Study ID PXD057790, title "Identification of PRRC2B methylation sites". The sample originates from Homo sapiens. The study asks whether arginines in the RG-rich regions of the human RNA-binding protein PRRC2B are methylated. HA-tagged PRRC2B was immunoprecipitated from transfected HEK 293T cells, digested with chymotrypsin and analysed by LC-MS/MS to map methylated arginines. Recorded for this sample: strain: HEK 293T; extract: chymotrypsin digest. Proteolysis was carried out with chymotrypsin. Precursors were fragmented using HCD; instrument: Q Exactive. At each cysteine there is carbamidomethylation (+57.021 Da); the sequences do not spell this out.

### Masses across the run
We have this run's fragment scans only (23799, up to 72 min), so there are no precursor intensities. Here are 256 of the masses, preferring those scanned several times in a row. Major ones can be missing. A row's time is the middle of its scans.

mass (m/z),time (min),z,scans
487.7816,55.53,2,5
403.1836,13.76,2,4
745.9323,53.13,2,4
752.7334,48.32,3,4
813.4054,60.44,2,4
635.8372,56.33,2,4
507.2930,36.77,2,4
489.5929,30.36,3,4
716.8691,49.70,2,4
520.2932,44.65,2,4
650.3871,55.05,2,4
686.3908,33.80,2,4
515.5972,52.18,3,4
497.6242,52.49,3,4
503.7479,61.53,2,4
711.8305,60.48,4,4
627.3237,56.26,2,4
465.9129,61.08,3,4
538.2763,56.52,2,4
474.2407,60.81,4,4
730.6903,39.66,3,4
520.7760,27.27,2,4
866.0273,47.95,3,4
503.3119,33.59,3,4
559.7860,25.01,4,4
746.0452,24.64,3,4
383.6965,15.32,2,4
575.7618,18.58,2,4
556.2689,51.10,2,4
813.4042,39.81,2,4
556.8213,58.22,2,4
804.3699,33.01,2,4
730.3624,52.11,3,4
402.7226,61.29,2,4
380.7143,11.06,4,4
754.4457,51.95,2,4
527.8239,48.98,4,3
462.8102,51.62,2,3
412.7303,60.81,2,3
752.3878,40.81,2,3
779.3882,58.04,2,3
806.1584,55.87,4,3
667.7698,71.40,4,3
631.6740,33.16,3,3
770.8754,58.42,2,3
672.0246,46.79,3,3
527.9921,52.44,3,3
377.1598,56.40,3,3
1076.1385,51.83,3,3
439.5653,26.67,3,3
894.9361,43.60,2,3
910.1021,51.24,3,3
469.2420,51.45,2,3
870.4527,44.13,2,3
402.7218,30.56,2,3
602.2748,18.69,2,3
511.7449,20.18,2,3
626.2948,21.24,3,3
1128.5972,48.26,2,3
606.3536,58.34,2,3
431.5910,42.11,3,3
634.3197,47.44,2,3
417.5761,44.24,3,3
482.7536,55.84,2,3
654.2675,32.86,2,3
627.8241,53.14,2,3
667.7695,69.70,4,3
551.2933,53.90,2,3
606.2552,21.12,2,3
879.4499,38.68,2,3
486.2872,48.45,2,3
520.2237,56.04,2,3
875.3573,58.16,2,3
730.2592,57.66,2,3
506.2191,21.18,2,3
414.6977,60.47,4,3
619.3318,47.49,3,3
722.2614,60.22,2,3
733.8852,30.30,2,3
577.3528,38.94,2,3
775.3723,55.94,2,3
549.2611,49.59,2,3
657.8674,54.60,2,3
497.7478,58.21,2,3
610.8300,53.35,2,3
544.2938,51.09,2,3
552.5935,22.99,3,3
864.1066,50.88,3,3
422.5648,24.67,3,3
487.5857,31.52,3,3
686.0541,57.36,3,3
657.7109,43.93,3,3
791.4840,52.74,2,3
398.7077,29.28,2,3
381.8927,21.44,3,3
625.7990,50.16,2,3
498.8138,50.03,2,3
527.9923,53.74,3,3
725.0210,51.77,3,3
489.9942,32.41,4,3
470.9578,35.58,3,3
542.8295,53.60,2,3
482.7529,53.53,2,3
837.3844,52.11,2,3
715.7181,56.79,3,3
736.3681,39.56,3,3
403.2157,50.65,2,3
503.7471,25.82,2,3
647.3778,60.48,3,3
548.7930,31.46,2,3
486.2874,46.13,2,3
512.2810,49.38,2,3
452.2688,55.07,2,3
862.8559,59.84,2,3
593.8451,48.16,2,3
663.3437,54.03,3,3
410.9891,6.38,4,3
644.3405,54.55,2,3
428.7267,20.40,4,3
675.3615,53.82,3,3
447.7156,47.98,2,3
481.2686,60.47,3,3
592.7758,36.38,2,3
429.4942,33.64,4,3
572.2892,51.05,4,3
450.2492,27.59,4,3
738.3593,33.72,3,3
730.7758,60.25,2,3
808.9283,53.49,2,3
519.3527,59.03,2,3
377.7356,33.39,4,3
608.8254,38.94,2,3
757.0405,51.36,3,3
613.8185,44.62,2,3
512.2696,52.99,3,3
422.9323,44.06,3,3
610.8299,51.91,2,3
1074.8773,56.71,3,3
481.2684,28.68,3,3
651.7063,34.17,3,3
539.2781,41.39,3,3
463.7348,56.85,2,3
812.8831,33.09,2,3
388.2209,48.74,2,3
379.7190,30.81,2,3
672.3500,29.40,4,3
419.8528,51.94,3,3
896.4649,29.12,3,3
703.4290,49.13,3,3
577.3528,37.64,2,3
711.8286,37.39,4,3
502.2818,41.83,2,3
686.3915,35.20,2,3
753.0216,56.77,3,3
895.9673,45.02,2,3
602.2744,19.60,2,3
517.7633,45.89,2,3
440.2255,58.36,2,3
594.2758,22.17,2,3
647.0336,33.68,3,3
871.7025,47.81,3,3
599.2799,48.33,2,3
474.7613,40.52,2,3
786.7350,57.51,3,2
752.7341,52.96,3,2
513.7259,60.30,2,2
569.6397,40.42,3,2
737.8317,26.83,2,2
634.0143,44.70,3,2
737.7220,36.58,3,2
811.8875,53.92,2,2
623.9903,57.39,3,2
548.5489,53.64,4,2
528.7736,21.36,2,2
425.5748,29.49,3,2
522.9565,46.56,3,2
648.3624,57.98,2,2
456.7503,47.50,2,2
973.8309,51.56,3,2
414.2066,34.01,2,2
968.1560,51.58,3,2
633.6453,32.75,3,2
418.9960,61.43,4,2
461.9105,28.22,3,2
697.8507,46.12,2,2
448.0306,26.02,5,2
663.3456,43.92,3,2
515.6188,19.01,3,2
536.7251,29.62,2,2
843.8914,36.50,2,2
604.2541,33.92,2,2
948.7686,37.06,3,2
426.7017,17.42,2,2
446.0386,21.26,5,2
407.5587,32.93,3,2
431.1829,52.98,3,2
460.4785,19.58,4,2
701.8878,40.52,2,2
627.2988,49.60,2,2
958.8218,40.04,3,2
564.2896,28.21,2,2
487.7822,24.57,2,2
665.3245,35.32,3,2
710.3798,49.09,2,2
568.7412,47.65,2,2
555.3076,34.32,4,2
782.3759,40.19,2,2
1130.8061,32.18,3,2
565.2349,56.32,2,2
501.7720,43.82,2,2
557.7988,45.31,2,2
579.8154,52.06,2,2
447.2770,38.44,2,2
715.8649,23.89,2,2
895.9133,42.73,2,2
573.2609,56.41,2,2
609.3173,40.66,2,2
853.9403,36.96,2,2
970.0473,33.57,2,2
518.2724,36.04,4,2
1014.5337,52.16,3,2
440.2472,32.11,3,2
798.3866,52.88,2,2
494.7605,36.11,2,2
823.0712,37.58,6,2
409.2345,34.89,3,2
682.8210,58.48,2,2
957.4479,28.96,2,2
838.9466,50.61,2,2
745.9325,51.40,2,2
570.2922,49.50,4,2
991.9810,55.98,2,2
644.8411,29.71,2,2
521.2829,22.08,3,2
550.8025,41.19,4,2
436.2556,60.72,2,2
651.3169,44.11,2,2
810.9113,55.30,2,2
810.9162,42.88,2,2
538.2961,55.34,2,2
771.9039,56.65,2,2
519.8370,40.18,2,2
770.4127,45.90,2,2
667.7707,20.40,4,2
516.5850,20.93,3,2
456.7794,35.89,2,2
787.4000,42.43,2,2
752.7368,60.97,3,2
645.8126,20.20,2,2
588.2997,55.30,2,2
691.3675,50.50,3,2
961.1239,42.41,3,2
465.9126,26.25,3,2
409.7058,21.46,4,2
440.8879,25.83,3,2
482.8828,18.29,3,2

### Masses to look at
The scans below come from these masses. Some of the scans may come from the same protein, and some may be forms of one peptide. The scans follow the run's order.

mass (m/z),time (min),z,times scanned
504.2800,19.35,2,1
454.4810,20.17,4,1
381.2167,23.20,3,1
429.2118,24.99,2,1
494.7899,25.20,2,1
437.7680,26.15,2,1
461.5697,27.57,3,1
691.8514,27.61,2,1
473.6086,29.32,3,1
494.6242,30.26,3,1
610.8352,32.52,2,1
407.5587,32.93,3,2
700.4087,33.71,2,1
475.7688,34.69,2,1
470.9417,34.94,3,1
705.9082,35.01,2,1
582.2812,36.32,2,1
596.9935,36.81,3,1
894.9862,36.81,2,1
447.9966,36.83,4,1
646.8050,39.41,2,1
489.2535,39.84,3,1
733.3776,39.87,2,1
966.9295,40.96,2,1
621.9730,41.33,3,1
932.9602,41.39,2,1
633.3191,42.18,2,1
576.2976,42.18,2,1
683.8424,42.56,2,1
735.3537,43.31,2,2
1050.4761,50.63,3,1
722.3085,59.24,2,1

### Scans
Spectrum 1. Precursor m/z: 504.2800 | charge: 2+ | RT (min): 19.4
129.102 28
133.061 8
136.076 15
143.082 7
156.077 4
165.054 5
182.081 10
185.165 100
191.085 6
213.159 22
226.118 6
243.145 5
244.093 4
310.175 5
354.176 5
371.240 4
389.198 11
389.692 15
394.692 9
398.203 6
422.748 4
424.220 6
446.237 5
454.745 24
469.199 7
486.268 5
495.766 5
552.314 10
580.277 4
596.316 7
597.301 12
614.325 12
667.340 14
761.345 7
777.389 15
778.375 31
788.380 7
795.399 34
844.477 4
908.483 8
Likeliest peptide: VIQDKNKY (confidence 0.99)
Protein: Large ribosomal subunit protein uL18 (RPL5, P46777)
Peak annotations: 136.08: imm Y, 182.08: y1, 185.17: a2, 213.16: b2, 243.15: internal KN, 244.09: internal QD, 310.18: y2, 371.24: internal KNK, 389.20: y6-18^2+, 389.69: y6-17^2+, 398.20: y6^2+, 424.22: y3, 446.24: y7-17^2+, 454.75: y7^2+, 486.27: internal DKNK, 495.77: precursor-17^2+, 552.31: y4, 667.34: y5, 777.39: y6-18, 778.38: y6-17, 795.40: y6, 908.48: y7

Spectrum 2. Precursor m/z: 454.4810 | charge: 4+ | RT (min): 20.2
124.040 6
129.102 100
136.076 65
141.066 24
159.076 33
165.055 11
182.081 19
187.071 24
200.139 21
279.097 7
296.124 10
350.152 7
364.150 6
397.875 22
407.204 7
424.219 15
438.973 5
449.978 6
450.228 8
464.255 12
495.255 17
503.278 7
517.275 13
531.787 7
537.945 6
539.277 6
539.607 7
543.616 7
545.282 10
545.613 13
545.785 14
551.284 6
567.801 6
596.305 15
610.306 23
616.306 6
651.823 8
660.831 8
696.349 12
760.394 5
Likeliest peptide: GEAKKAARDYETAKNY (confidence 0.99)
Protein: Double-stranded RNA-specific adenosine deaminase (ADAR, P55265)
Peak annotations: 136.08: imm Y, 159.08: a2, 182.08: y1, 187.07: b2, 200.14: internal AK, 279.10: y2-17, 296.12: y2, 407.20: b11^3+, 424.22: y3, 449.98: precursor-18^4+, 450.23: precursor-17^4+, 464.26: b9^2+, 495.26: y4, 543.62: y14^3+, 545.28: b15^3+, 545.61: b15^3+ M+1, 545.79: b10^2+, 596.31: y5, 610.31: b11^2+, 651.82: b12-18^2+, 660.83: b12^2+, 696.35: b13^2+, 760.39: b14^2+

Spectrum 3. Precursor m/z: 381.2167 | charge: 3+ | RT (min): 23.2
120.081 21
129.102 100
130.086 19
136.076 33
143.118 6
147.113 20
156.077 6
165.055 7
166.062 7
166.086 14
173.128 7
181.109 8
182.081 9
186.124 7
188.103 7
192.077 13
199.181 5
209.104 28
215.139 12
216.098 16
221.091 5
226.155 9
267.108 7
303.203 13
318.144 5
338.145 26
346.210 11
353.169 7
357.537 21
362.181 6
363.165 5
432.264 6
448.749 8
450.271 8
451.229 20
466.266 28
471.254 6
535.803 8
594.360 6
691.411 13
Likeliest peptide: AHELPKYGVK (confidence 0.99)
Protein: Large ribosomal subunit protein uL18 (RPL5, P46777)
Peak annotations: 129.10: y1-18, 130.09: y1-17, 136.08: imm Y, 147.11: y1, 181.11: a2, 209.10: b2, 221.09: internal YG, 226.16: internal PK, 267.11: internal HE, 303.20: y3, 338.15: b3, 346.21: y6^2+, 357.54: y9^3+, 451.23: b4, 466.27: y4, 535.80: y9^2+, 594.36: y5, 691.41: y6

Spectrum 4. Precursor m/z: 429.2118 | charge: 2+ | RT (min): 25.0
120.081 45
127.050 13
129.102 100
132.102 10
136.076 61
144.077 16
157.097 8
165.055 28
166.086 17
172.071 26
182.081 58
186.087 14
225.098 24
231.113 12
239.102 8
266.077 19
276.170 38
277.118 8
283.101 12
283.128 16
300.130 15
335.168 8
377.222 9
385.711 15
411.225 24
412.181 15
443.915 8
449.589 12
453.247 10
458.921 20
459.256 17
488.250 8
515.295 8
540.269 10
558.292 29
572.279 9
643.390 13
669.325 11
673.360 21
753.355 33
Likeliest peptide: NGQFKTY (confidence 0.99)
Protein: Small ribosomal subunit protein eS21 (RPS21, P63220)
Peak annotations: 120.08: imm F, 136.08: imm Y, 144.08: a2, 172.07: b2, 182.08: y1, 283.10: b3-17, 283.13: y2, 300.13: b3, 335.17: y5-17^2+, 411.23: y3, 558.29: y4, 669.33: y5-17

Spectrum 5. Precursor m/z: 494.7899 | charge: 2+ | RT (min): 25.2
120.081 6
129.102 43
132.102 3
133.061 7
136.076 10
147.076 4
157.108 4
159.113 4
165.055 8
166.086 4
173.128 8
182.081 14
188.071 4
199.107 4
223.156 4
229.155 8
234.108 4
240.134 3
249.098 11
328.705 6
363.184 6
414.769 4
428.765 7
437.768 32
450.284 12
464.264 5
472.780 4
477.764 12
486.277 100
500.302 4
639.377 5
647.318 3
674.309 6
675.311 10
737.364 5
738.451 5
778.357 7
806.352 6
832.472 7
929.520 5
Likeliest peptide: RMIVRVTN (confidence 0.95)
Protein: Large ribosomal subunit protein uL18 (RPL5, P46777)
Peak annotations: 133.06: y1, 234.11: y2, 328.71: b5^2+, 428.77: b7^2+, 486.28: precursor-17^2+, 500.30: b4, 639.38: b5-17, 738.45: b6-17, 832.47: y7

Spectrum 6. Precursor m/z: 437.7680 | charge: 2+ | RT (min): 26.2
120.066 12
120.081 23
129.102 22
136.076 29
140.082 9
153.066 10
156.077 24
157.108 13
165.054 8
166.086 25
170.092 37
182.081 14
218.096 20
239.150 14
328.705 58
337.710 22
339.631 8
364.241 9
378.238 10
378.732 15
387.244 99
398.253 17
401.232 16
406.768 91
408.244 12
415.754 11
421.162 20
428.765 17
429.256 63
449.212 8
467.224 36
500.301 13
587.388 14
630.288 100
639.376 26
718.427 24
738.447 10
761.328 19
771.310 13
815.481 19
Compared with scan 5, the neutral mass is about 114.04 Da lighter. Shared peaks include scan 5's b4 and b5^2+. Shifted by that mass: scan 5's y2 to 120.07 (y1 here), y7 to 718.43 (y6 here).
Likeliest peptide: RMIVRVT (confidence 0.99)
Protein: Large ribosomal subunit protein uL18 (RPL5, P46777)
Peak annotations: 120.07: y1, 328.71: b5^2+, 378.24: b6^2+, 401.23: b3, 428.77: precursor-18^2+, 429.26: precursor-17^2+, 500.30: b4, 587.39: y5, 639.38: b5-17, 718.43: y6, 738.45: b6-17

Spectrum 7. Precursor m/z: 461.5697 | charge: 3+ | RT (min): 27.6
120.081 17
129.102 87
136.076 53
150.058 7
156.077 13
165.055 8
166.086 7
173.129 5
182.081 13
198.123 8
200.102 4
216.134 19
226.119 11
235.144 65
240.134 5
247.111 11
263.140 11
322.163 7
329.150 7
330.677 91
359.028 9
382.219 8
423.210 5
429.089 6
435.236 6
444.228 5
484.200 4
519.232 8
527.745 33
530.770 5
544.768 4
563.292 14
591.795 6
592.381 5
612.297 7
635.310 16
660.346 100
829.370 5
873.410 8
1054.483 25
Likeliest peptide: ISKPQEEKNFY (confidence 0.99)
Protein: Double-stranded RNA-specific adenosine deaminase (ADAR, P55265)
Peak annotations: 120.08: imm F, 136.08: imm Y, 173.13: a2, 182.08: y1, 329.15: y2, 484.20: internal PQEE, 519.23: y8-17^2+, 527.75: y8^2+, 591.80: y9^2+, 612.30: internal PQEEK, 635.31: y10^2+, 829.37: y6, 1054.48: y8

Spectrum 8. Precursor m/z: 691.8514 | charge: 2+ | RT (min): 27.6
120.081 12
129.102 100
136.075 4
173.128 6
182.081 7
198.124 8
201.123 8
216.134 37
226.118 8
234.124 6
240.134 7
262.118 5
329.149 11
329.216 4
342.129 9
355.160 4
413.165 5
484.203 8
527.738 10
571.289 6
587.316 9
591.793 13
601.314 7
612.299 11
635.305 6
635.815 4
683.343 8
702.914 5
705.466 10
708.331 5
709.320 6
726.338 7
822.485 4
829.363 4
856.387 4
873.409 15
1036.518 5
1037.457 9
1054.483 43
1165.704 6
The same neutral mass as scan 7, at another charge and at about the same time. Recurring here: scan 7's y1, y2, y6, y8, y8^2+, y9^2+ and y10^2+.
Likeliest peptide: ISKPQEEKNFY (confidence 0.99)
Protein: Double-stranded RNA-specific adenosine deaminase (ADAR, P55265)
Peak annotations: 120.08: imm F, 136.08: imm Y, 173.13: a2, 182.08: y1, 201.12: b2, 329.15: y2, 329.22: b3, 355.16: internal PQE, 484.20: internal PQEE, 527.74: y8^2+, 571.29: y4, 591.79: y9^2+, 601.31: b10^2+, 612.30: internal PQEEK, 635.31: y10^2+, 683.34: precursor-17^2+, 726.34: internal PQEEKN, 829.36: y6, 1037.46: y8-17, 1054.48: y8

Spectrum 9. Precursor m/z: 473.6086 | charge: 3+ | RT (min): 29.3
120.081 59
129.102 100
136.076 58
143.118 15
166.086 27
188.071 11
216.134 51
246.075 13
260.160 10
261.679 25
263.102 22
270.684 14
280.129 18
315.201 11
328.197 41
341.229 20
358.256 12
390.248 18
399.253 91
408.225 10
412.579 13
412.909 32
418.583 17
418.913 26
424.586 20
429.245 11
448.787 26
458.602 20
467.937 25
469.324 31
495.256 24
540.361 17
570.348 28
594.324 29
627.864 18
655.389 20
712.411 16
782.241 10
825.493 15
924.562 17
Likeliest peptide: RLAKADGIVSKNF (confidence 0.99)
Protein: Small ribosomal subunit protein eS21 (RPS21, P63220)
Peak annotations: 120.08: imm F, 166.09: y1, 216.13: internal SK, 261.68: b5-18^2+, 263.10: y2-17, 270.68: b5^2+, 280.13: y2, 315.20: internal VSK, 328.20: b6^2+, 341.23: b3, 408.23: y3, 429.25: internal VSKN, 467.94: precursor-17^3+, 469.32: b4, 495.26: y4, 540.36: b5, 570.35: b11^2+, 594.32: y5, 655.39: b6, 712.41: b7, 825.49: b8, 924.56: b9

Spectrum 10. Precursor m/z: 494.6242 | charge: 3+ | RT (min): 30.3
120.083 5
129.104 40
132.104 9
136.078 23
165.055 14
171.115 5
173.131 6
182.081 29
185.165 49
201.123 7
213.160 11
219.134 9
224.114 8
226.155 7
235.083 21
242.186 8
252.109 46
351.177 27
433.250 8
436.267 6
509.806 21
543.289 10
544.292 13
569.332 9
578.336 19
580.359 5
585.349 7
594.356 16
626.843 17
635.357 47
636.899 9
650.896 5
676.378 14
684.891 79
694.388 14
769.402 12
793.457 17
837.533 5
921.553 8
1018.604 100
Likeliest peptide: IVNHPKVGRVSIY (confidence 0.99)
Protein: Double-stranded RNA-specific adenosine deaminase (ADAR, P55265)
Peak annotations: 136.08: imm Y, 182.08: y1, 185.17: a2, 201.12: internal SI, 213.16: b2, 224.11: internal NH-28, 226.16: internal PK, 252.11: internal NH, 351.18: internal VNH, 509.81: y9^2+, 544.29: b5-17, 569.33: y10-18^2+, 578.34: y10^2+, 585.35: b11-18^2+, 594.36: b11^2+, 626.84: y11-17^2+, 635.36: y11^2+, 650.90: b12^2+, 676.38: y6-18, 684.89: y12^2+, 694.39: y6, 793.46: y7, 921.55: y8, 1018.60: y9

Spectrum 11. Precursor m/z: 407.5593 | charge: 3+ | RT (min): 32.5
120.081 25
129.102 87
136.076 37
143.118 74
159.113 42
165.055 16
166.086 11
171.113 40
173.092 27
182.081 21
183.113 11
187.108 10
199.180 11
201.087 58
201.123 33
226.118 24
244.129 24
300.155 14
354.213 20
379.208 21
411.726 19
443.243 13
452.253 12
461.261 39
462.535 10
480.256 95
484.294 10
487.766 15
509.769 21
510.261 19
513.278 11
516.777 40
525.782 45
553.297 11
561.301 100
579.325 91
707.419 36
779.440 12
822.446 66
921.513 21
Likeliest peptide: VAEVDKVTGRF (confidence 0.99)
Protein: Small ribosomal subunit protein eS21 (RPS21, P63220)
Peak annotations: 120.08: imm F, 143.12: a2, 166.09: y1, 171.11: b2, 173.09: internal AE-28, 183.11: internal VT-18, 201.09: internal AE, 201.12: internal VT, 244.13: internal DK, 300.16: b3, 354.21: y6^2+, 379.21: y3, 411.73: y7^2+, 452.25: y8-18^2+, 461.26: y8^2+, 480.26: y4, 516.78: y9-18^2+, 525.78: y9^2+, 561.30: y10^2+, 579.33: y5, 707.42: y6, 822.45: y7, 921.51: y8

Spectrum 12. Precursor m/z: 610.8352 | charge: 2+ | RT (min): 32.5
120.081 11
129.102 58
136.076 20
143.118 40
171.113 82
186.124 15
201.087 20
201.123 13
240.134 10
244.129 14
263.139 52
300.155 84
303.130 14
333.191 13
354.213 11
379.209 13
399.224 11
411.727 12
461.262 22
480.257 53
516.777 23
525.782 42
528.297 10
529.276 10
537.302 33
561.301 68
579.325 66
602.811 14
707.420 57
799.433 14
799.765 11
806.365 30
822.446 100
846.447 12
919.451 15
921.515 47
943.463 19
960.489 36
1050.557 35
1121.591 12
The same neutral mass as scan 11, at another charge and at about the same time. The peaks in common include that scan's y6, y6^2+, y7, y7^2+, y8, y8^2+, y9^2+ and y10^2+.
Likeliest peptide: VAEVDKVTGRF (confidence 0.99)
Protein: Small ribosomal subunit protein eS21 (RPS21, P63220)
Peak annotations: 120.08: imm F, 143.12: a2, 171.11: b2, 201.09: internal AE, 201.12: internal VT, 244.13: internal DK, 300.16: b3, 354.21: y6^2+, 379.21: y3, 399.22: b4, 411.73: y7^2+, 461.26: y8^2+, 480.26: y4, 516.78: y9-18^2+, 525.78: y9^2+, 528.30: b10^2+, 561.30: y10^2+, 579.33: y5, 707.42: y6, 822.45: y7, 921.52: y8, 1050.56: y9, 1121.59: y10

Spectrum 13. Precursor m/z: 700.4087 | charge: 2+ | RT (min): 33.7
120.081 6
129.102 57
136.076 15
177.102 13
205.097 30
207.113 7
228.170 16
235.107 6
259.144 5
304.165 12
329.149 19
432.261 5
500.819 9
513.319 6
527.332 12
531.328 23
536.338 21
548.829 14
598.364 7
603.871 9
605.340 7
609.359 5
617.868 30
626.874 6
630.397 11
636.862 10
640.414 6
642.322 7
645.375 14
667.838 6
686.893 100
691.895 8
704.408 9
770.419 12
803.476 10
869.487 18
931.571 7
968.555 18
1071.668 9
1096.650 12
Likeliest peptide: GFVKVVKNKAYF (confidence 0.99)
Protein: Large ribosomal subunit protein uL18 (RPL5, P46777)
Peak annotations: 120.08: imm F, 136.08: imm Y, 177.10: a2, 205.10: b2, 207.11: internal AY-28, 228.17: internal VK, 235.11: internal AY, 304.17: b3, 329.15: y2, 432.26: b4, 500.82: b9^2+, 513.32: b5-18, 527.33: b10-18^2+, 531.33: b5, 536.34: b10^2+, 548.83: y9^2+, 598.36: y10^2+, 609.36: b11-17^2+, 617.87: b11^2+, 630.40: b6, 642.32: y5, 691.90: precursor-17^2+, 770.42: y6, 869.49: y7, 968.56: y8, 1071.67: b10, 1096.65: y9

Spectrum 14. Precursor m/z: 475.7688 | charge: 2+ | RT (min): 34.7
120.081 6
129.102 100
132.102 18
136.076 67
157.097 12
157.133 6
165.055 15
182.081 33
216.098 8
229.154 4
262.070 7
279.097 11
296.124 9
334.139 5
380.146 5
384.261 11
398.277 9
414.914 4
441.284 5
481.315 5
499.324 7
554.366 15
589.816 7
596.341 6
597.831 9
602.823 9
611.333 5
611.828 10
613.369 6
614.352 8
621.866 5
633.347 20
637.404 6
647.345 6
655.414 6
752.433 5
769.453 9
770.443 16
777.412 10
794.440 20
Likeliest peptide: GVKVGLTNY (confidence 0.99)
Protein: Large ribosomal subunit protein uL18 (RPL5, P46777)
Peak annotations: 129.10: a2, 136.08: imm Y, 157.10: b2, 182.08: y1, 216.10: internal TN, 279.10: y2-17, 296.12: y2, 380.15: y3-17, 384.26: b4, 398.28: internal KVGL, 441.28: b5, 554.37: b6, 637.40: b7-18, 655.41: b7, 752.43: b8-17, 769.45: b8, 777.41: y7-17, 794.44: y7

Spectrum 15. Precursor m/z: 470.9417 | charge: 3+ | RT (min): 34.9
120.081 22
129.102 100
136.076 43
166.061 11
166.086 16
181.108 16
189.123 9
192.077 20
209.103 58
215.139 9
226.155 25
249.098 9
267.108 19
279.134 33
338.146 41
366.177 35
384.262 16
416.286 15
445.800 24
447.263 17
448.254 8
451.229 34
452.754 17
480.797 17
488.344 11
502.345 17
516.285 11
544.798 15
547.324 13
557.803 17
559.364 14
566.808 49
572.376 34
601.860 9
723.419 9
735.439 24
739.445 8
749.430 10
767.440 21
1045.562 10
Relative to scan 3, this peptide measures about 269.18 Da heavier. Recurring here: that scan's b2, b3 and b4. Moved by the same mass, divided by the ion's charge: scan 3's y1 to 416.29 (y4 here), y3 to 572.38 (y6 here), y4 to 735.44 (y7 here), y6^2+ to 480.80 (y9^2+ here), y9^3+ to 447.26 (y12^3+ here).
Likeliest peptide: AHELPKYGVKVGL (confidence 0.99)
Protein: Large ribosomal subunit protein uL18 (RPL5, P46777)
Peak annotations: 136.08: imm Y, 181.11: a2, 189.12: y2, 209.10: b2, 338.15: b3, 384.26: internal GVKV, 416.29: y4, 447.26: y12^3+, 448.25: internal KYGV, 451.23: b4, 480.80: y9^2+, 572.38: y6, 601.86: y11^2+, 735.44: y7

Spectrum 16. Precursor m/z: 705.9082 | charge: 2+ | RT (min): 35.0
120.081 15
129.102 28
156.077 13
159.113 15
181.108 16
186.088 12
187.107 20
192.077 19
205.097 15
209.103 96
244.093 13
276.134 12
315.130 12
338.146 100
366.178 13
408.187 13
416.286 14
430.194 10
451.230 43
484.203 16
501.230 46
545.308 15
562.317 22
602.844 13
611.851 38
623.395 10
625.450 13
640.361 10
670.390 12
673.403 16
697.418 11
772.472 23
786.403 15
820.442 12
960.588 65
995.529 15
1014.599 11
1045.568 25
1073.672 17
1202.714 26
Same neutral mass as scan 15, in a different charge state and at about the same time. Recurring here: scan 15's b2, b3, b4 and y4.
Likeliest peptide: AHELPKYGVKVGL (confidence 0.99)
Protein: Large ribosomal subunit protein uL18 (RPL5, P46777)
Peak annotations: 181.11: a2, 209.10: b2, 338.15: b3, 416.29: y4, 451.23: b4, 545.31: internal PKYGV, 562.32: b10^2+, 602.84: b11-18^2+, 611.85: b11^2+, 640.36: b12^2+, 670.39: y12^2+, 673.40: internal PKYGVK, 960.59: y9, 995.53: b9, 1073.67: y10, 1202.71: y11

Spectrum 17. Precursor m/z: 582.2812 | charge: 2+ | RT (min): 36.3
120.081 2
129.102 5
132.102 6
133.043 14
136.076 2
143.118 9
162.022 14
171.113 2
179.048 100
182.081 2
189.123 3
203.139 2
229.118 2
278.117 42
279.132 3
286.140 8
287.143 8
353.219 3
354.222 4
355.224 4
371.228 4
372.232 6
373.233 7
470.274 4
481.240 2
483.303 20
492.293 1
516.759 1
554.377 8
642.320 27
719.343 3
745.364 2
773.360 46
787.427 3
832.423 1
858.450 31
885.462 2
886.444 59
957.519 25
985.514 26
Likeliest peptide: ARIEGDMIVC (confidence 0.99)
Protein: Large ribosomal subunit protein uL18 (RPL5, P46777)
Peak annotations: 133.04: imm C(cam), 179.05: y1, 278.12: y2, 470.27: b4, 642.32: b6, 745.36: a7, 773.36: b7, 858.45: a8, 886.44: b8, 957.52: a9, 985.51: b9

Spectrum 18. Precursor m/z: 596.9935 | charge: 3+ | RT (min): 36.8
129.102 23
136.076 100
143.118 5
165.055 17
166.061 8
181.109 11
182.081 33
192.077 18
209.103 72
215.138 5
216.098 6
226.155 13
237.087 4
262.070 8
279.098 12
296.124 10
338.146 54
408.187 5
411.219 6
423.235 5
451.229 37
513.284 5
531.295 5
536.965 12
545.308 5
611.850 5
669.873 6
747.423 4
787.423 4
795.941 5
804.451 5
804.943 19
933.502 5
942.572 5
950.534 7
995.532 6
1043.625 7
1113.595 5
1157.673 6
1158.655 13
Compared with scan 15, the neutral mass is about 378.16 Da heavier. The peaks in common include that scan's b2, b3 and b4. Shifted by that mass, divided by the ion's charge: that scan's y6 to 950.53 (y9 here), y7 to 1113.60 (y10 here), y9^2+ to 669.87 (y12^2+ here).
Likeliest peptide: AHELPKYGVKVGLTNY (confidence 0.99)
Protein: Large ribosomal subunit protein uL18 (RPL5, P46777)
Peak annotations: 136.08: imm Y, 181.11: a2, 182.08: y1, 209.10: b2, 215.14: internal LT, 216.10: internal TN, 226.16: internal PK, 279.10: y2-17, 296.12: y2, 338.15: b3, 411.22: b7-18^2+, 423.24: a4, 451.23: b4, 545.31: internal PKYGV, 611.85: b11^2+, 669.87: y12^2+, 747.42: b14^2+, 795.94: b15-17^2+, 804.45: b15^2+, 933.50: y9-17, 950.53: y9, 995.53: b9, 1113.60: y10

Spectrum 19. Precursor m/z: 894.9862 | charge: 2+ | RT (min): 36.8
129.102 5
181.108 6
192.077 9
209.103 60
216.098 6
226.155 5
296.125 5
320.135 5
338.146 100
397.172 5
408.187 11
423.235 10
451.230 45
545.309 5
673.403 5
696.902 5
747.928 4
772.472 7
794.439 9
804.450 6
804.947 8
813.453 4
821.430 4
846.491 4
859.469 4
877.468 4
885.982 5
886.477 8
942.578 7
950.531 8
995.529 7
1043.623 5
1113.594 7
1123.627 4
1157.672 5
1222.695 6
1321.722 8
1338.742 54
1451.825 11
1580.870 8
The same neutral mass as scan 18, in a different charge state and at about the same time. Shared peaks include that scan's b2, b3, b4, b9, b15^2+, y2, y9 and y10.
Likeliest peptide: AHELPKYGVKVGLTNY (confidence 0.99)
Protein: Large ribosomal subunit protein uL18 (RPL5, P46777)
Peak annotations: 181.11: a2, 209.10: b2, 216.10: internal TN, 226.16: internal PK, 296.13: y2, 320.14: b3-18, 338.15: b3, 397.17: y3, 423.24: a4, 451.23: b4, 545.31: internal PKYGV, 673.40: internal PKYGVK, 696.90: b13^2+, 794.44: y7, 804.45: b15^2+, 804.95: b15^2+ M+1, 821.43: b7-18, 859.47: y15^2+, 885.98: precursor-18^2+, 886.48: precursor-17^2+, 950.53: y9, 995.53: b9, 1113.59: y10, 1123.63: b10, 1222.70: b11, 1321.72: y12-17, 1338.74: y12, 1451.83: y13, 1580.87: y14

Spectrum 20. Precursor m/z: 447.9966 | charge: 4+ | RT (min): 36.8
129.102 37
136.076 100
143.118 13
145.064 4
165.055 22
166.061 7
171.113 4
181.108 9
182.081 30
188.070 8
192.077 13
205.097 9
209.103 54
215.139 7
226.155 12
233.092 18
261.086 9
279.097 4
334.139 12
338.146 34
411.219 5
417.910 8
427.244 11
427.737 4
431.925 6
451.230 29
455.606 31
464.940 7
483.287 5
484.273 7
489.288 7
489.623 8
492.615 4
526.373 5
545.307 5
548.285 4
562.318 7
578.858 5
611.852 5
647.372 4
Same neutral mass as scan 19, at another charge and at about the same time. Recurring here: scan 19's b2, b3 and b4.
Likeliest peptide: AHELPKYGVKVGLTNY (confidence 0.99)
Protein: Large ribosomal subunit protein uL18 (RPL5, P46777)
Peak annotations: 136.08: imm Y, 143.12: internal GL-28, 171.11: internal GL, 181.11: a2, 182.08: y1, 209.10: b2, 215.14: internal LT, 226.16: internal PK, 279.10: y2-17, 338.15: b3, 411.22: b7-18^2+, 427.24: b12^3+, 451.23: b4, 464.94: b13^3+, 545.31: internal PKYGV, 548.29: b5, 562.32: b10^2+, 611.85: b11^2+

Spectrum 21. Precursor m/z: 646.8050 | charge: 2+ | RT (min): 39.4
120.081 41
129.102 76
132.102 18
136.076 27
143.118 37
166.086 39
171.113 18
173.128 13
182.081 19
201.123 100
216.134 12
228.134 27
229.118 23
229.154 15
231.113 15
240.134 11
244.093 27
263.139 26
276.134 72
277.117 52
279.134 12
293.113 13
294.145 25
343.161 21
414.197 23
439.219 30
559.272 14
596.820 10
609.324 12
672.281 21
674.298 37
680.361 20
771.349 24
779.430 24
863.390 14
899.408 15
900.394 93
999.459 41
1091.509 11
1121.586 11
Likeliest peptide: DISKDDPEVQF (confidence 0.99)
Peak annotations: 120.08: imm F, 166.09: y1, 201.12: a2, 216.13: internal SK, 228.13: internal VQ, 229.12: b2, 276.13: y2-18, 277.12: y2-17, 294.15: y2, 559.27: b5, 674.30: b6, 771.35: b7, 900.39: b8, 999.46: b9

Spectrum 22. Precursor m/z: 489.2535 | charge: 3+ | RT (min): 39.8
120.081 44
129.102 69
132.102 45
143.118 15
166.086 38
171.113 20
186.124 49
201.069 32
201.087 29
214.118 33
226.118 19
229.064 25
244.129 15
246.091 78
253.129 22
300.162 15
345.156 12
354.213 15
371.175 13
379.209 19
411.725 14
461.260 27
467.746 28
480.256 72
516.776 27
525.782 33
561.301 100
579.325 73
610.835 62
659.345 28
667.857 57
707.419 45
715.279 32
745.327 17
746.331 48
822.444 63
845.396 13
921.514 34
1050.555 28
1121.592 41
Relative to scan 11, the neutral mass is about 245.08 Da heavier. Shared peaks include scan 11's y6, y6^2+, y7, y7^2+, y8, y8^2+, y9^2+ and y10^2+.
Likeliest peptide: MNVAEVDKVTGRF (confidence 0.99)
Protein: Small ribosomal subunit protein eS21 (RPS21, P63220)
Peak annotations: 120.08: imm F, 143.12: internal VA-28, 166.09: y1, 171.11: internal VA, 186.12: internal NV-28, 201.09: internal AE, 214.12: internal NV, 229.06: b2-17, 244.13: internal DK, 246.09: b2, 345.16: b3, 354.21: y6^2+, 379.21: y3, 411.73: y7^2+, 461.26: y8^2+, 480.26: y4, 516.78: y9-18^2+, 525.78: y9^2+, 561.30: y10^2+, 579.33: y5, 610.84: y11^2+, 659.35: y12-17^2+, 667.86: y12^2+, 707.42: y6, 822.44: y7, 921.51: y8, 1050.56: y9, 1121.59: y10

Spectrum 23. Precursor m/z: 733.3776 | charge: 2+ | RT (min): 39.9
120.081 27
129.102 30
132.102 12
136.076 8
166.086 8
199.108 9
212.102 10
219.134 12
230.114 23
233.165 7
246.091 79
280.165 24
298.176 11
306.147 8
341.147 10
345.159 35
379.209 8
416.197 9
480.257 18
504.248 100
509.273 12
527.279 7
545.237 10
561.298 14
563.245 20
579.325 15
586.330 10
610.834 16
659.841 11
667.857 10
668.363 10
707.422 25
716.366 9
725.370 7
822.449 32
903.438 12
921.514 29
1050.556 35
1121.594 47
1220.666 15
Same neutral mass as scan 22, at another charge and at about the same time. Shared peaks include that scan's y6, y7, y8, y9, y10, y10^2+, y11^2+ and y12^2+.
Likeliest peptide: MNVAEVDKVTGRF (confidence 0.99)
Protein: Small ribosomal subunit protein eS21 (RPS21, P63220)
Peak annotations: 120.08: imm F, 166.09: y1, 246.09: b2, 345.16: b3, 379.21: y3, 416.20: b4, 480.26: y4, 545.24: b5, 561.30: y10^2+, 579.33: y5, 610.83: y11^2+, 667.86: y12^2+, 668.36: y12^2+ M+1, 707.42: y6, 822.45: y7, 921.51: y8, 1050.56: y9, 1121.59: y10, 1220.67: y11

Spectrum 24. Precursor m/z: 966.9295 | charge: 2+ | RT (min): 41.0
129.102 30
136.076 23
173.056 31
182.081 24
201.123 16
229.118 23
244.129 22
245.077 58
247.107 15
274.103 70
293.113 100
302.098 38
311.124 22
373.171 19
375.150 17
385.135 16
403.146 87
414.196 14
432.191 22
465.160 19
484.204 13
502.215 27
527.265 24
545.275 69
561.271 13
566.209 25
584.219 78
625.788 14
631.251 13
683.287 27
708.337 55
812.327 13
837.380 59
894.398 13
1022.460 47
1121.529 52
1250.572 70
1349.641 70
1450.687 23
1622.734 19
Likeliest peptide: GMDKIYEGQVEVTGDEY (confidence 0.99)
Protein: Large ribosomal subunit protein uL18 (RPL5, P46777)
Peak annotations: 136.08: imm Y, 173.06: internal GD, 182.08: y1, 201.12: internal VT, 229.12: internal VE, 244.13: internal DK, 245.08: internal DE, 274.10: internal TGD, 293.11: y2-18, 302.10: internal GDE, 311.12: y2, 373.17: internal VTGD, 403.15: internal TGDE, 414.20: internal EGQV, 432.19: b4, 465.16: y4-18, 527.27: b5-18, 545.28: b5, 561.27: b10^2+, 566.21: y5-18, 584.22: y5, 625.79: b11^2+, 683.29: y6, 708.34: b6, 812.33: y7, 837.38: b7, 894.40: b8, 1022.46: b9, 1121.53: b10, 1250.57: b11, 1349.64: b12, 1450.69: b13, 1622.73: b15

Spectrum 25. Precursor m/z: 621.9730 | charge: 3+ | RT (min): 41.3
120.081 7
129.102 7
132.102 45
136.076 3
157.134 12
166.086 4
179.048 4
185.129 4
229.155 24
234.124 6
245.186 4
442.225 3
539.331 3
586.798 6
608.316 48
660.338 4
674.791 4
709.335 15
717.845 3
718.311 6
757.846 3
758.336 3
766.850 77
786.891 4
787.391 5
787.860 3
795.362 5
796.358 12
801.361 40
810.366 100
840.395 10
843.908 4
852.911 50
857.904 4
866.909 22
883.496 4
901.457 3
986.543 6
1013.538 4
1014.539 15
Likeliest peptide: AICGAIRRMGESDDSIL (confidence 0.90)
Protein: Small ribosomal subunit protein eS21 (RPS21, P63220)
Peak annotations: 132.10: y1, 157.13: a2, 185.13: b2, 245.19: y2, 709.34: b13^2+, 757.85: b14-18^2+, 758.34: b14-17^2+, 766.85: b14^2+, 801.36: b15-18^2+, 810.37: b15^2+, 840.40: y15^2+, 857.90: b16-18^2+, 866.91: b16^2+

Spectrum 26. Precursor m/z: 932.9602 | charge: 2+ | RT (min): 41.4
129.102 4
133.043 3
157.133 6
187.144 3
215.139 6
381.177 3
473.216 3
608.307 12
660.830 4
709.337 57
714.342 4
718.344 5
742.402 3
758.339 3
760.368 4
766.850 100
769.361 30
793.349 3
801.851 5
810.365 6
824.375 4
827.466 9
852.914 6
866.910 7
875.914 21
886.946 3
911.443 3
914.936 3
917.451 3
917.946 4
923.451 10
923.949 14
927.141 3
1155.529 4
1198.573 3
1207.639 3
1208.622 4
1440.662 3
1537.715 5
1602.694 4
Likeliest peptide: AICGAIRRMGESDDSIL picked at isotope +1 (confidence 0.98)
Protein: Small ribosomal subunit protein eS21 (RPS21, P63220)
Peak annotations: 133.04: imm C(cam), 157.13: a2, 473.22: b5, 608.31: b11^2+, 709.34: b13^2+, 742.40: b7, 758.34: b14-17^2+, 766.85: b14^2+, 801.85: b15-17^2+, 810.37: b15^2+, 866.91: b16^2+, 923.45: precursor-18^2+, 923.95: precursor-17^2+, 1198.57: b11-17, 1602.69: b15-17

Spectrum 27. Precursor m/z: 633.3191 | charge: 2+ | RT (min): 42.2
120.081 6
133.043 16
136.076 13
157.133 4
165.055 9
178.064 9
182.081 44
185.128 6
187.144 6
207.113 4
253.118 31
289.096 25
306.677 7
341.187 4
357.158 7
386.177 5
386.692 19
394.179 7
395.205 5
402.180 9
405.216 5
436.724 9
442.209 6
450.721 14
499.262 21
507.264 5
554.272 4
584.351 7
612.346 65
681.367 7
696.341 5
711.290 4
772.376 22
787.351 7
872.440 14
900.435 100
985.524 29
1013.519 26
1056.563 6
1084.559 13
Likeliest peptide: NRDIICQIAY (confidence 0.99)
Protein: Large ribosomal subunit protein uL18 (RPL5, P46777)
Peak annotations: 133.04: imm C(cam), 136.08: imm Y, 157.13: internal IA-28, 182.08: y1, 185.13: internal IA, 253.12: y2, 289.10: internal CQ, 306.68: b5^2+, 386.18: b3, 386.69: b6^2+, 402.18: internal ICQ, 442.21: b7-17^2+, 450.72: b7^2+, 499.26: b4, 507.26: b8^2+, 584.35: a5, 612.35: b5, 772.38: b6, 872.44: a7, 900.44: b7, 985.52: a8, 1013.52: b8, 1056.56: a9, 1084.56: b9

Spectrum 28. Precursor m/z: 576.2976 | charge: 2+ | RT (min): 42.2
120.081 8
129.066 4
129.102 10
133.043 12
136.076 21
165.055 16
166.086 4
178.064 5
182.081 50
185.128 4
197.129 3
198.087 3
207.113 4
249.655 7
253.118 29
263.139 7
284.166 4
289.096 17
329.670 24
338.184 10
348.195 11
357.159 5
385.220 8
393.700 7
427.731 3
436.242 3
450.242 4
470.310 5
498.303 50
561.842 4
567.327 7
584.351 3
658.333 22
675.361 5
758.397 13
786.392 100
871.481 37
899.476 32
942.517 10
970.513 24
Against scan 27, the neutral mass is about 114.04 Da lighter. The peaks in common include scan 27's y1 and y2. Shifted by that mass, divided by the ion's charge: that scan's b4 to 385.22 (b3 here), b5 to 498.30 (b4 here), b5^2+ to 249.66 (b4^2+ here), b6 to 658.33 (b5 here), b6^2+ to 329.67 (b5^2+ here).
Likeliest peptide: RDIICQIAY (confidence 0.99)
Protein: Large ribosomal subunit protein uL18 (RPL5, P46777)
Peak annotations: 133.04: imm C(cam), 136.08: imm Y, 182.08: y1, 185.13: internal IA, 249.66: b4^2+, 253.12: y2, 289.10: internal CQ, 329.67: b5^2+, 385.22: b3, 393.70: b6^2+, 450.24: b7^2+, 470.31: a4, 498.30: b4, 658.33: b5, 758.40: a6, 786.39: b6, 871.48: a7, 899.48: b7, 942.52: a8, 970.51: b8

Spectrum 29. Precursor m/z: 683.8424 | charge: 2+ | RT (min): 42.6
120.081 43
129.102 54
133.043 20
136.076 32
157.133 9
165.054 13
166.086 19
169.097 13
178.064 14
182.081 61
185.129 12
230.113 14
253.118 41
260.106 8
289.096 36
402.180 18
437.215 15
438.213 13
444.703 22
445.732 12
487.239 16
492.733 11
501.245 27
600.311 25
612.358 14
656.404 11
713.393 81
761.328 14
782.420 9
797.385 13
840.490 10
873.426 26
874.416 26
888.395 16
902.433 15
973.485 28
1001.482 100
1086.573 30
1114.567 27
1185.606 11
Relative to scan 27, this peptide measures about 101.05 Da heavier. Recurring here: scan 27's y1 and y2. Moved by the same mass, divided by the ion's charge: that scan's b4 to 600.31 (b5 here), b5 to 713.39 (b6 here), b6 to 873.43 (b7 here), b6^2+ to 437.22 (b7^2+ here), b7 to 1001.48 (b8 here).
Likeliest peptide: TNRDIICQIAY (confidence 0.99)
Protein: Large ribosomal subunit protein uL18 (RPL5, P46777)
Peak annotations: 133.04: imm C(cam), 136.08: imm Y, 157.13: internal IA-28, 182.08: y1, 185.13: internal IA, 253.12: y2, 289.10: internal CQ, 402.18: internal ICQ, 437.22: b7^2+, 492.73: b8-17^2+, 501.25: b8^2+, 600.31: b5, 713.39: b6, 873.43: b7, 973.49: a8, 1001.48: b8, 1086.57: a9, 1114.57: b9, 1185.61: b10

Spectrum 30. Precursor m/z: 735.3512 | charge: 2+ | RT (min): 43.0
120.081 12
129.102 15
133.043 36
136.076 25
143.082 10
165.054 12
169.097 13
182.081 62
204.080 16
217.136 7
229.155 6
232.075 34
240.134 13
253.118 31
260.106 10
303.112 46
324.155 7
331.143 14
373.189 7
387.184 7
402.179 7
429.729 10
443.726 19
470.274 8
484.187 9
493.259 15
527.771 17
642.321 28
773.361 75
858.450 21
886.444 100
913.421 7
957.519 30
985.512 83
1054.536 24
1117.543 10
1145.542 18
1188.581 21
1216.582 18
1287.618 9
Likeliest peptide: ARIEGDMIVCAAY picked at isotope +1 (confidence 0.99)
Protein: Large ribosomal subunit protein uL18 (RPL5, P46777)
Peak annotations: 133.04: imm C(cam), 136.08: imm Y, 143.08: internal AA, 182.08: y1, 204.08: internal CA-28, 232.08: internal CA, 253.12: y2, 260.11: internal VC, 303.11: internal CAA, 324.16: y3, 331.14: internal VCA, 373.19: internal IVC, 387.18: b7^2+, 402.18: internal VCAA, 443.73: b8^2+, 470.27: b4, 484.19: y4, 493.26: b9^2+, 642.32: b6, 773.36: b7, 858.45: a8, 886.44: b8, 957.52: a9, 985.51: b9, 1117.54: a10, 1145.54: b10, 1188.58: a11, 1216.58: b11, 1287.62: b12

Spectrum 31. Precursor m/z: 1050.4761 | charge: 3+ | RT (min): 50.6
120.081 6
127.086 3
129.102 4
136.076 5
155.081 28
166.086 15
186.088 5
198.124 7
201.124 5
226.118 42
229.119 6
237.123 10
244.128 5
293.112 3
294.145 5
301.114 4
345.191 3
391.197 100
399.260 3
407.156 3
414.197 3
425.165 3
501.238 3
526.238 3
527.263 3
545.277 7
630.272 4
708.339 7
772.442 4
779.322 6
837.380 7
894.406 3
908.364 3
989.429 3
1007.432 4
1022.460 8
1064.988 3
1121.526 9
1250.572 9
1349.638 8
Likeliest peptide: GMDKIYEGQVEVTGDEYNVESIDGQPGAF picked at isotope +2 (confidence 0.90)
Protein: Large ribosomal subunit protein uL18 (RPL5, P46777)
Peak annotations: 120.08: imm F, 127.09: internal PG-28, 136.08: imm Y, 155.08: internal PG, 166.09: y1, 186.09: internal GQ, 198.12: internal QP-28, 201.12: internal VT, 226.12: internal QP, 229.12: internal VE, 237.12: y2, 244.13: internal DK, 293.11: internal YE, 294.15: y3, 301.11: internal DGQ, 391.20: y4, 407.16: internal EYN, 414.20: internal EGQV, 527.26: b5-18, 545.28: b5, 708.34: b6, 837.38: b7, 894.41: b8, 1022.46: b9, 1121.53: b10, 1250.57: b11, 1349.64: b12

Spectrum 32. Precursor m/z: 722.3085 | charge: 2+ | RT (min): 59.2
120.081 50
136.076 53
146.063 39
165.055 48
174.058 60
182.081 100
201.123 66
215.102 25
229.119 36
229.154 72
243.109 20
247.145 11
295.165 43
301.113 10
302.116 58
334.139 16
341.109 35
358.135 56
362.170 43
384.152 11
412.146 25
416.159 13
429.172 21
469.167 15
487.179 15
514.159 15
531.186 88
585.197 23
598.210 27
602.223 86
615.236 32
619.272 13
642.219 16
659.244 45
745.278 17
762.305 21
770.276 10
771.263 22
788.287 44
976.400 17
Likeliest peptide: (+42.01)-MQNDAGEFVDLY (confidence 0.99)
Protein: Small ribosomal subunit protein eS21 (RPS21, P63220)
Peak annotations: 120.08: imm F, 136.08: imm Y, 146.06: a1, 174.06: b1, 182.08: y1, 201.12: internal DL-28, 215.10: internal VD, 229.12: internal DL, 243.11: internal QN, 247.15: internal FV, 295.17: y2, 301.11: internal NDA, 302.12: b2, 334.14: internal GEF, 358.14: internal QND, 362.17: internal FVD, 416.16: b3, 429.17: internal QNDA, 514.16: b4-17, 531.19: b4, 585.20: b5-17, 602.22: b5, 642.22: b6-17, 659.24: b6, 770.28: b7-18, 771.26: b7-17, 788.29: b7

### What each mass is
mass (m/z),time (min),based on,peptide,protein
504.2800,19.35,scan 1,VIQDKNKY,RPL5
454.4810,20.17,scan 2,GEAKKAARDYETAKNY,ADAR
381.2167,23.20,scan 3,AHELPKYGVK,RPL5
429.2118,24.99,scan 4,NGQFKTY,RPS21
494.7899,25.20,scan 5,RMIVRVTN,RPL5
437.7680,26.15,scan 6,RMIVRVT,RPL5
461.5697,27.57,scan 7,ISKPQEEKNFY,ADAR
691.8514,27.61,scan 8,ISKPQEEKNFY,ADAR
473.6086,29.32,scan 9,RLAKADGIVSKNF,RPS21
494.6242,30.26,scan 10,IVNHPKVGRVSIY,ADAR
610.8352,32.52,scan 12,VAEVDKVTGRF,RPS21
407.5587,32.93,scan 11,VAEVDKVTGRF,RPS21
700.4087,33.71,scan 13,GFVKVVKNKAYF,RPL5
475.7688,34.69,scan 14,GVKVGLTNY,RPL5
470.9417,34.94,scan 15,AHELPKYGVKVGL,RPL5
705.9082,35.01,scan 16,AHELPKYGVKVGL,RPL5
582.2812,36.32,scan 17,ARIEGDMIVC,RPL5
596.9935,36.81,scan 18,AHELPKYGVKVGLTNY,RPL5
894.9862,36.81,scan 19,AHELPKYGVKVGLTNY,RPL5
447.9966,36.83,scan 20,AHELPKYGVKVGLTNY,RPL5
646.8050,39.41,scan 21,DISKDDPEVQF,-
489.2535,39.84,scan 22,MNVAEVDKVTGRF,RPS21
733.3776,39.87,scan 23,MNVAEVDKVTGRF,RPS21
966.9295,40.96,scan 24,GMDKIYEGQVEVTGDEY,RPL5
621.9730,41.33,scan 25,AICGAIRRMGESDDSIL,RPS21
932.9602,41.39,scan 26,AICGAIRRMGESDDSIL picked at isotope +1,RPS21
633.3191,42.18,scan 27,NRDIICQIAY,RPL5
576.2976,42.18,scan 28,RDIICQIAY,RPL5
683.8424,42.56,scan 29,TNRDIICQIAY,RPL5
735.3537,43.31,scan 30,ARIEGDMIVCAAY picked at isotope +1,RPL5
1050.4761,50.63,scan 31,GMDKIYEGQVEVTGDEYNVESIDGQPGAF picked at isotope +2,RPL5
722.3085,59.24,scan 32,(+42.01)-MQNDAGEFVDLY,RPS21

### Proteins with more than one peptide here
- Scans 1, 3, 5, 6, 13, 14, 15, 16, 17, 18, 19, 20, 24, 27, 28, 29, 30 and 31: 15 peptides of Large ribosomal subunit protein uL18 (RPL5, P46777). These scans cover residues 2-13, 37-44, 50-95 and 114-142 of its 297 residues.
- Scans 2, 7, 8 and 10: 3 peptides of Double-stranded RNA-specific adenosine deaminase (ADAR, P55265). These scans cover residues 1100-1112, 1183-1198 and 1212-1222 of its 1226 residues.
- Scans 4, 9, 11, 12, 22, 23, 25, 26 and 32: 6 peptides of Small ribosomal subunit protein eS21 (RPS21, P63220). These scans cover residues 1-12 and 34-83 of its 83 residues.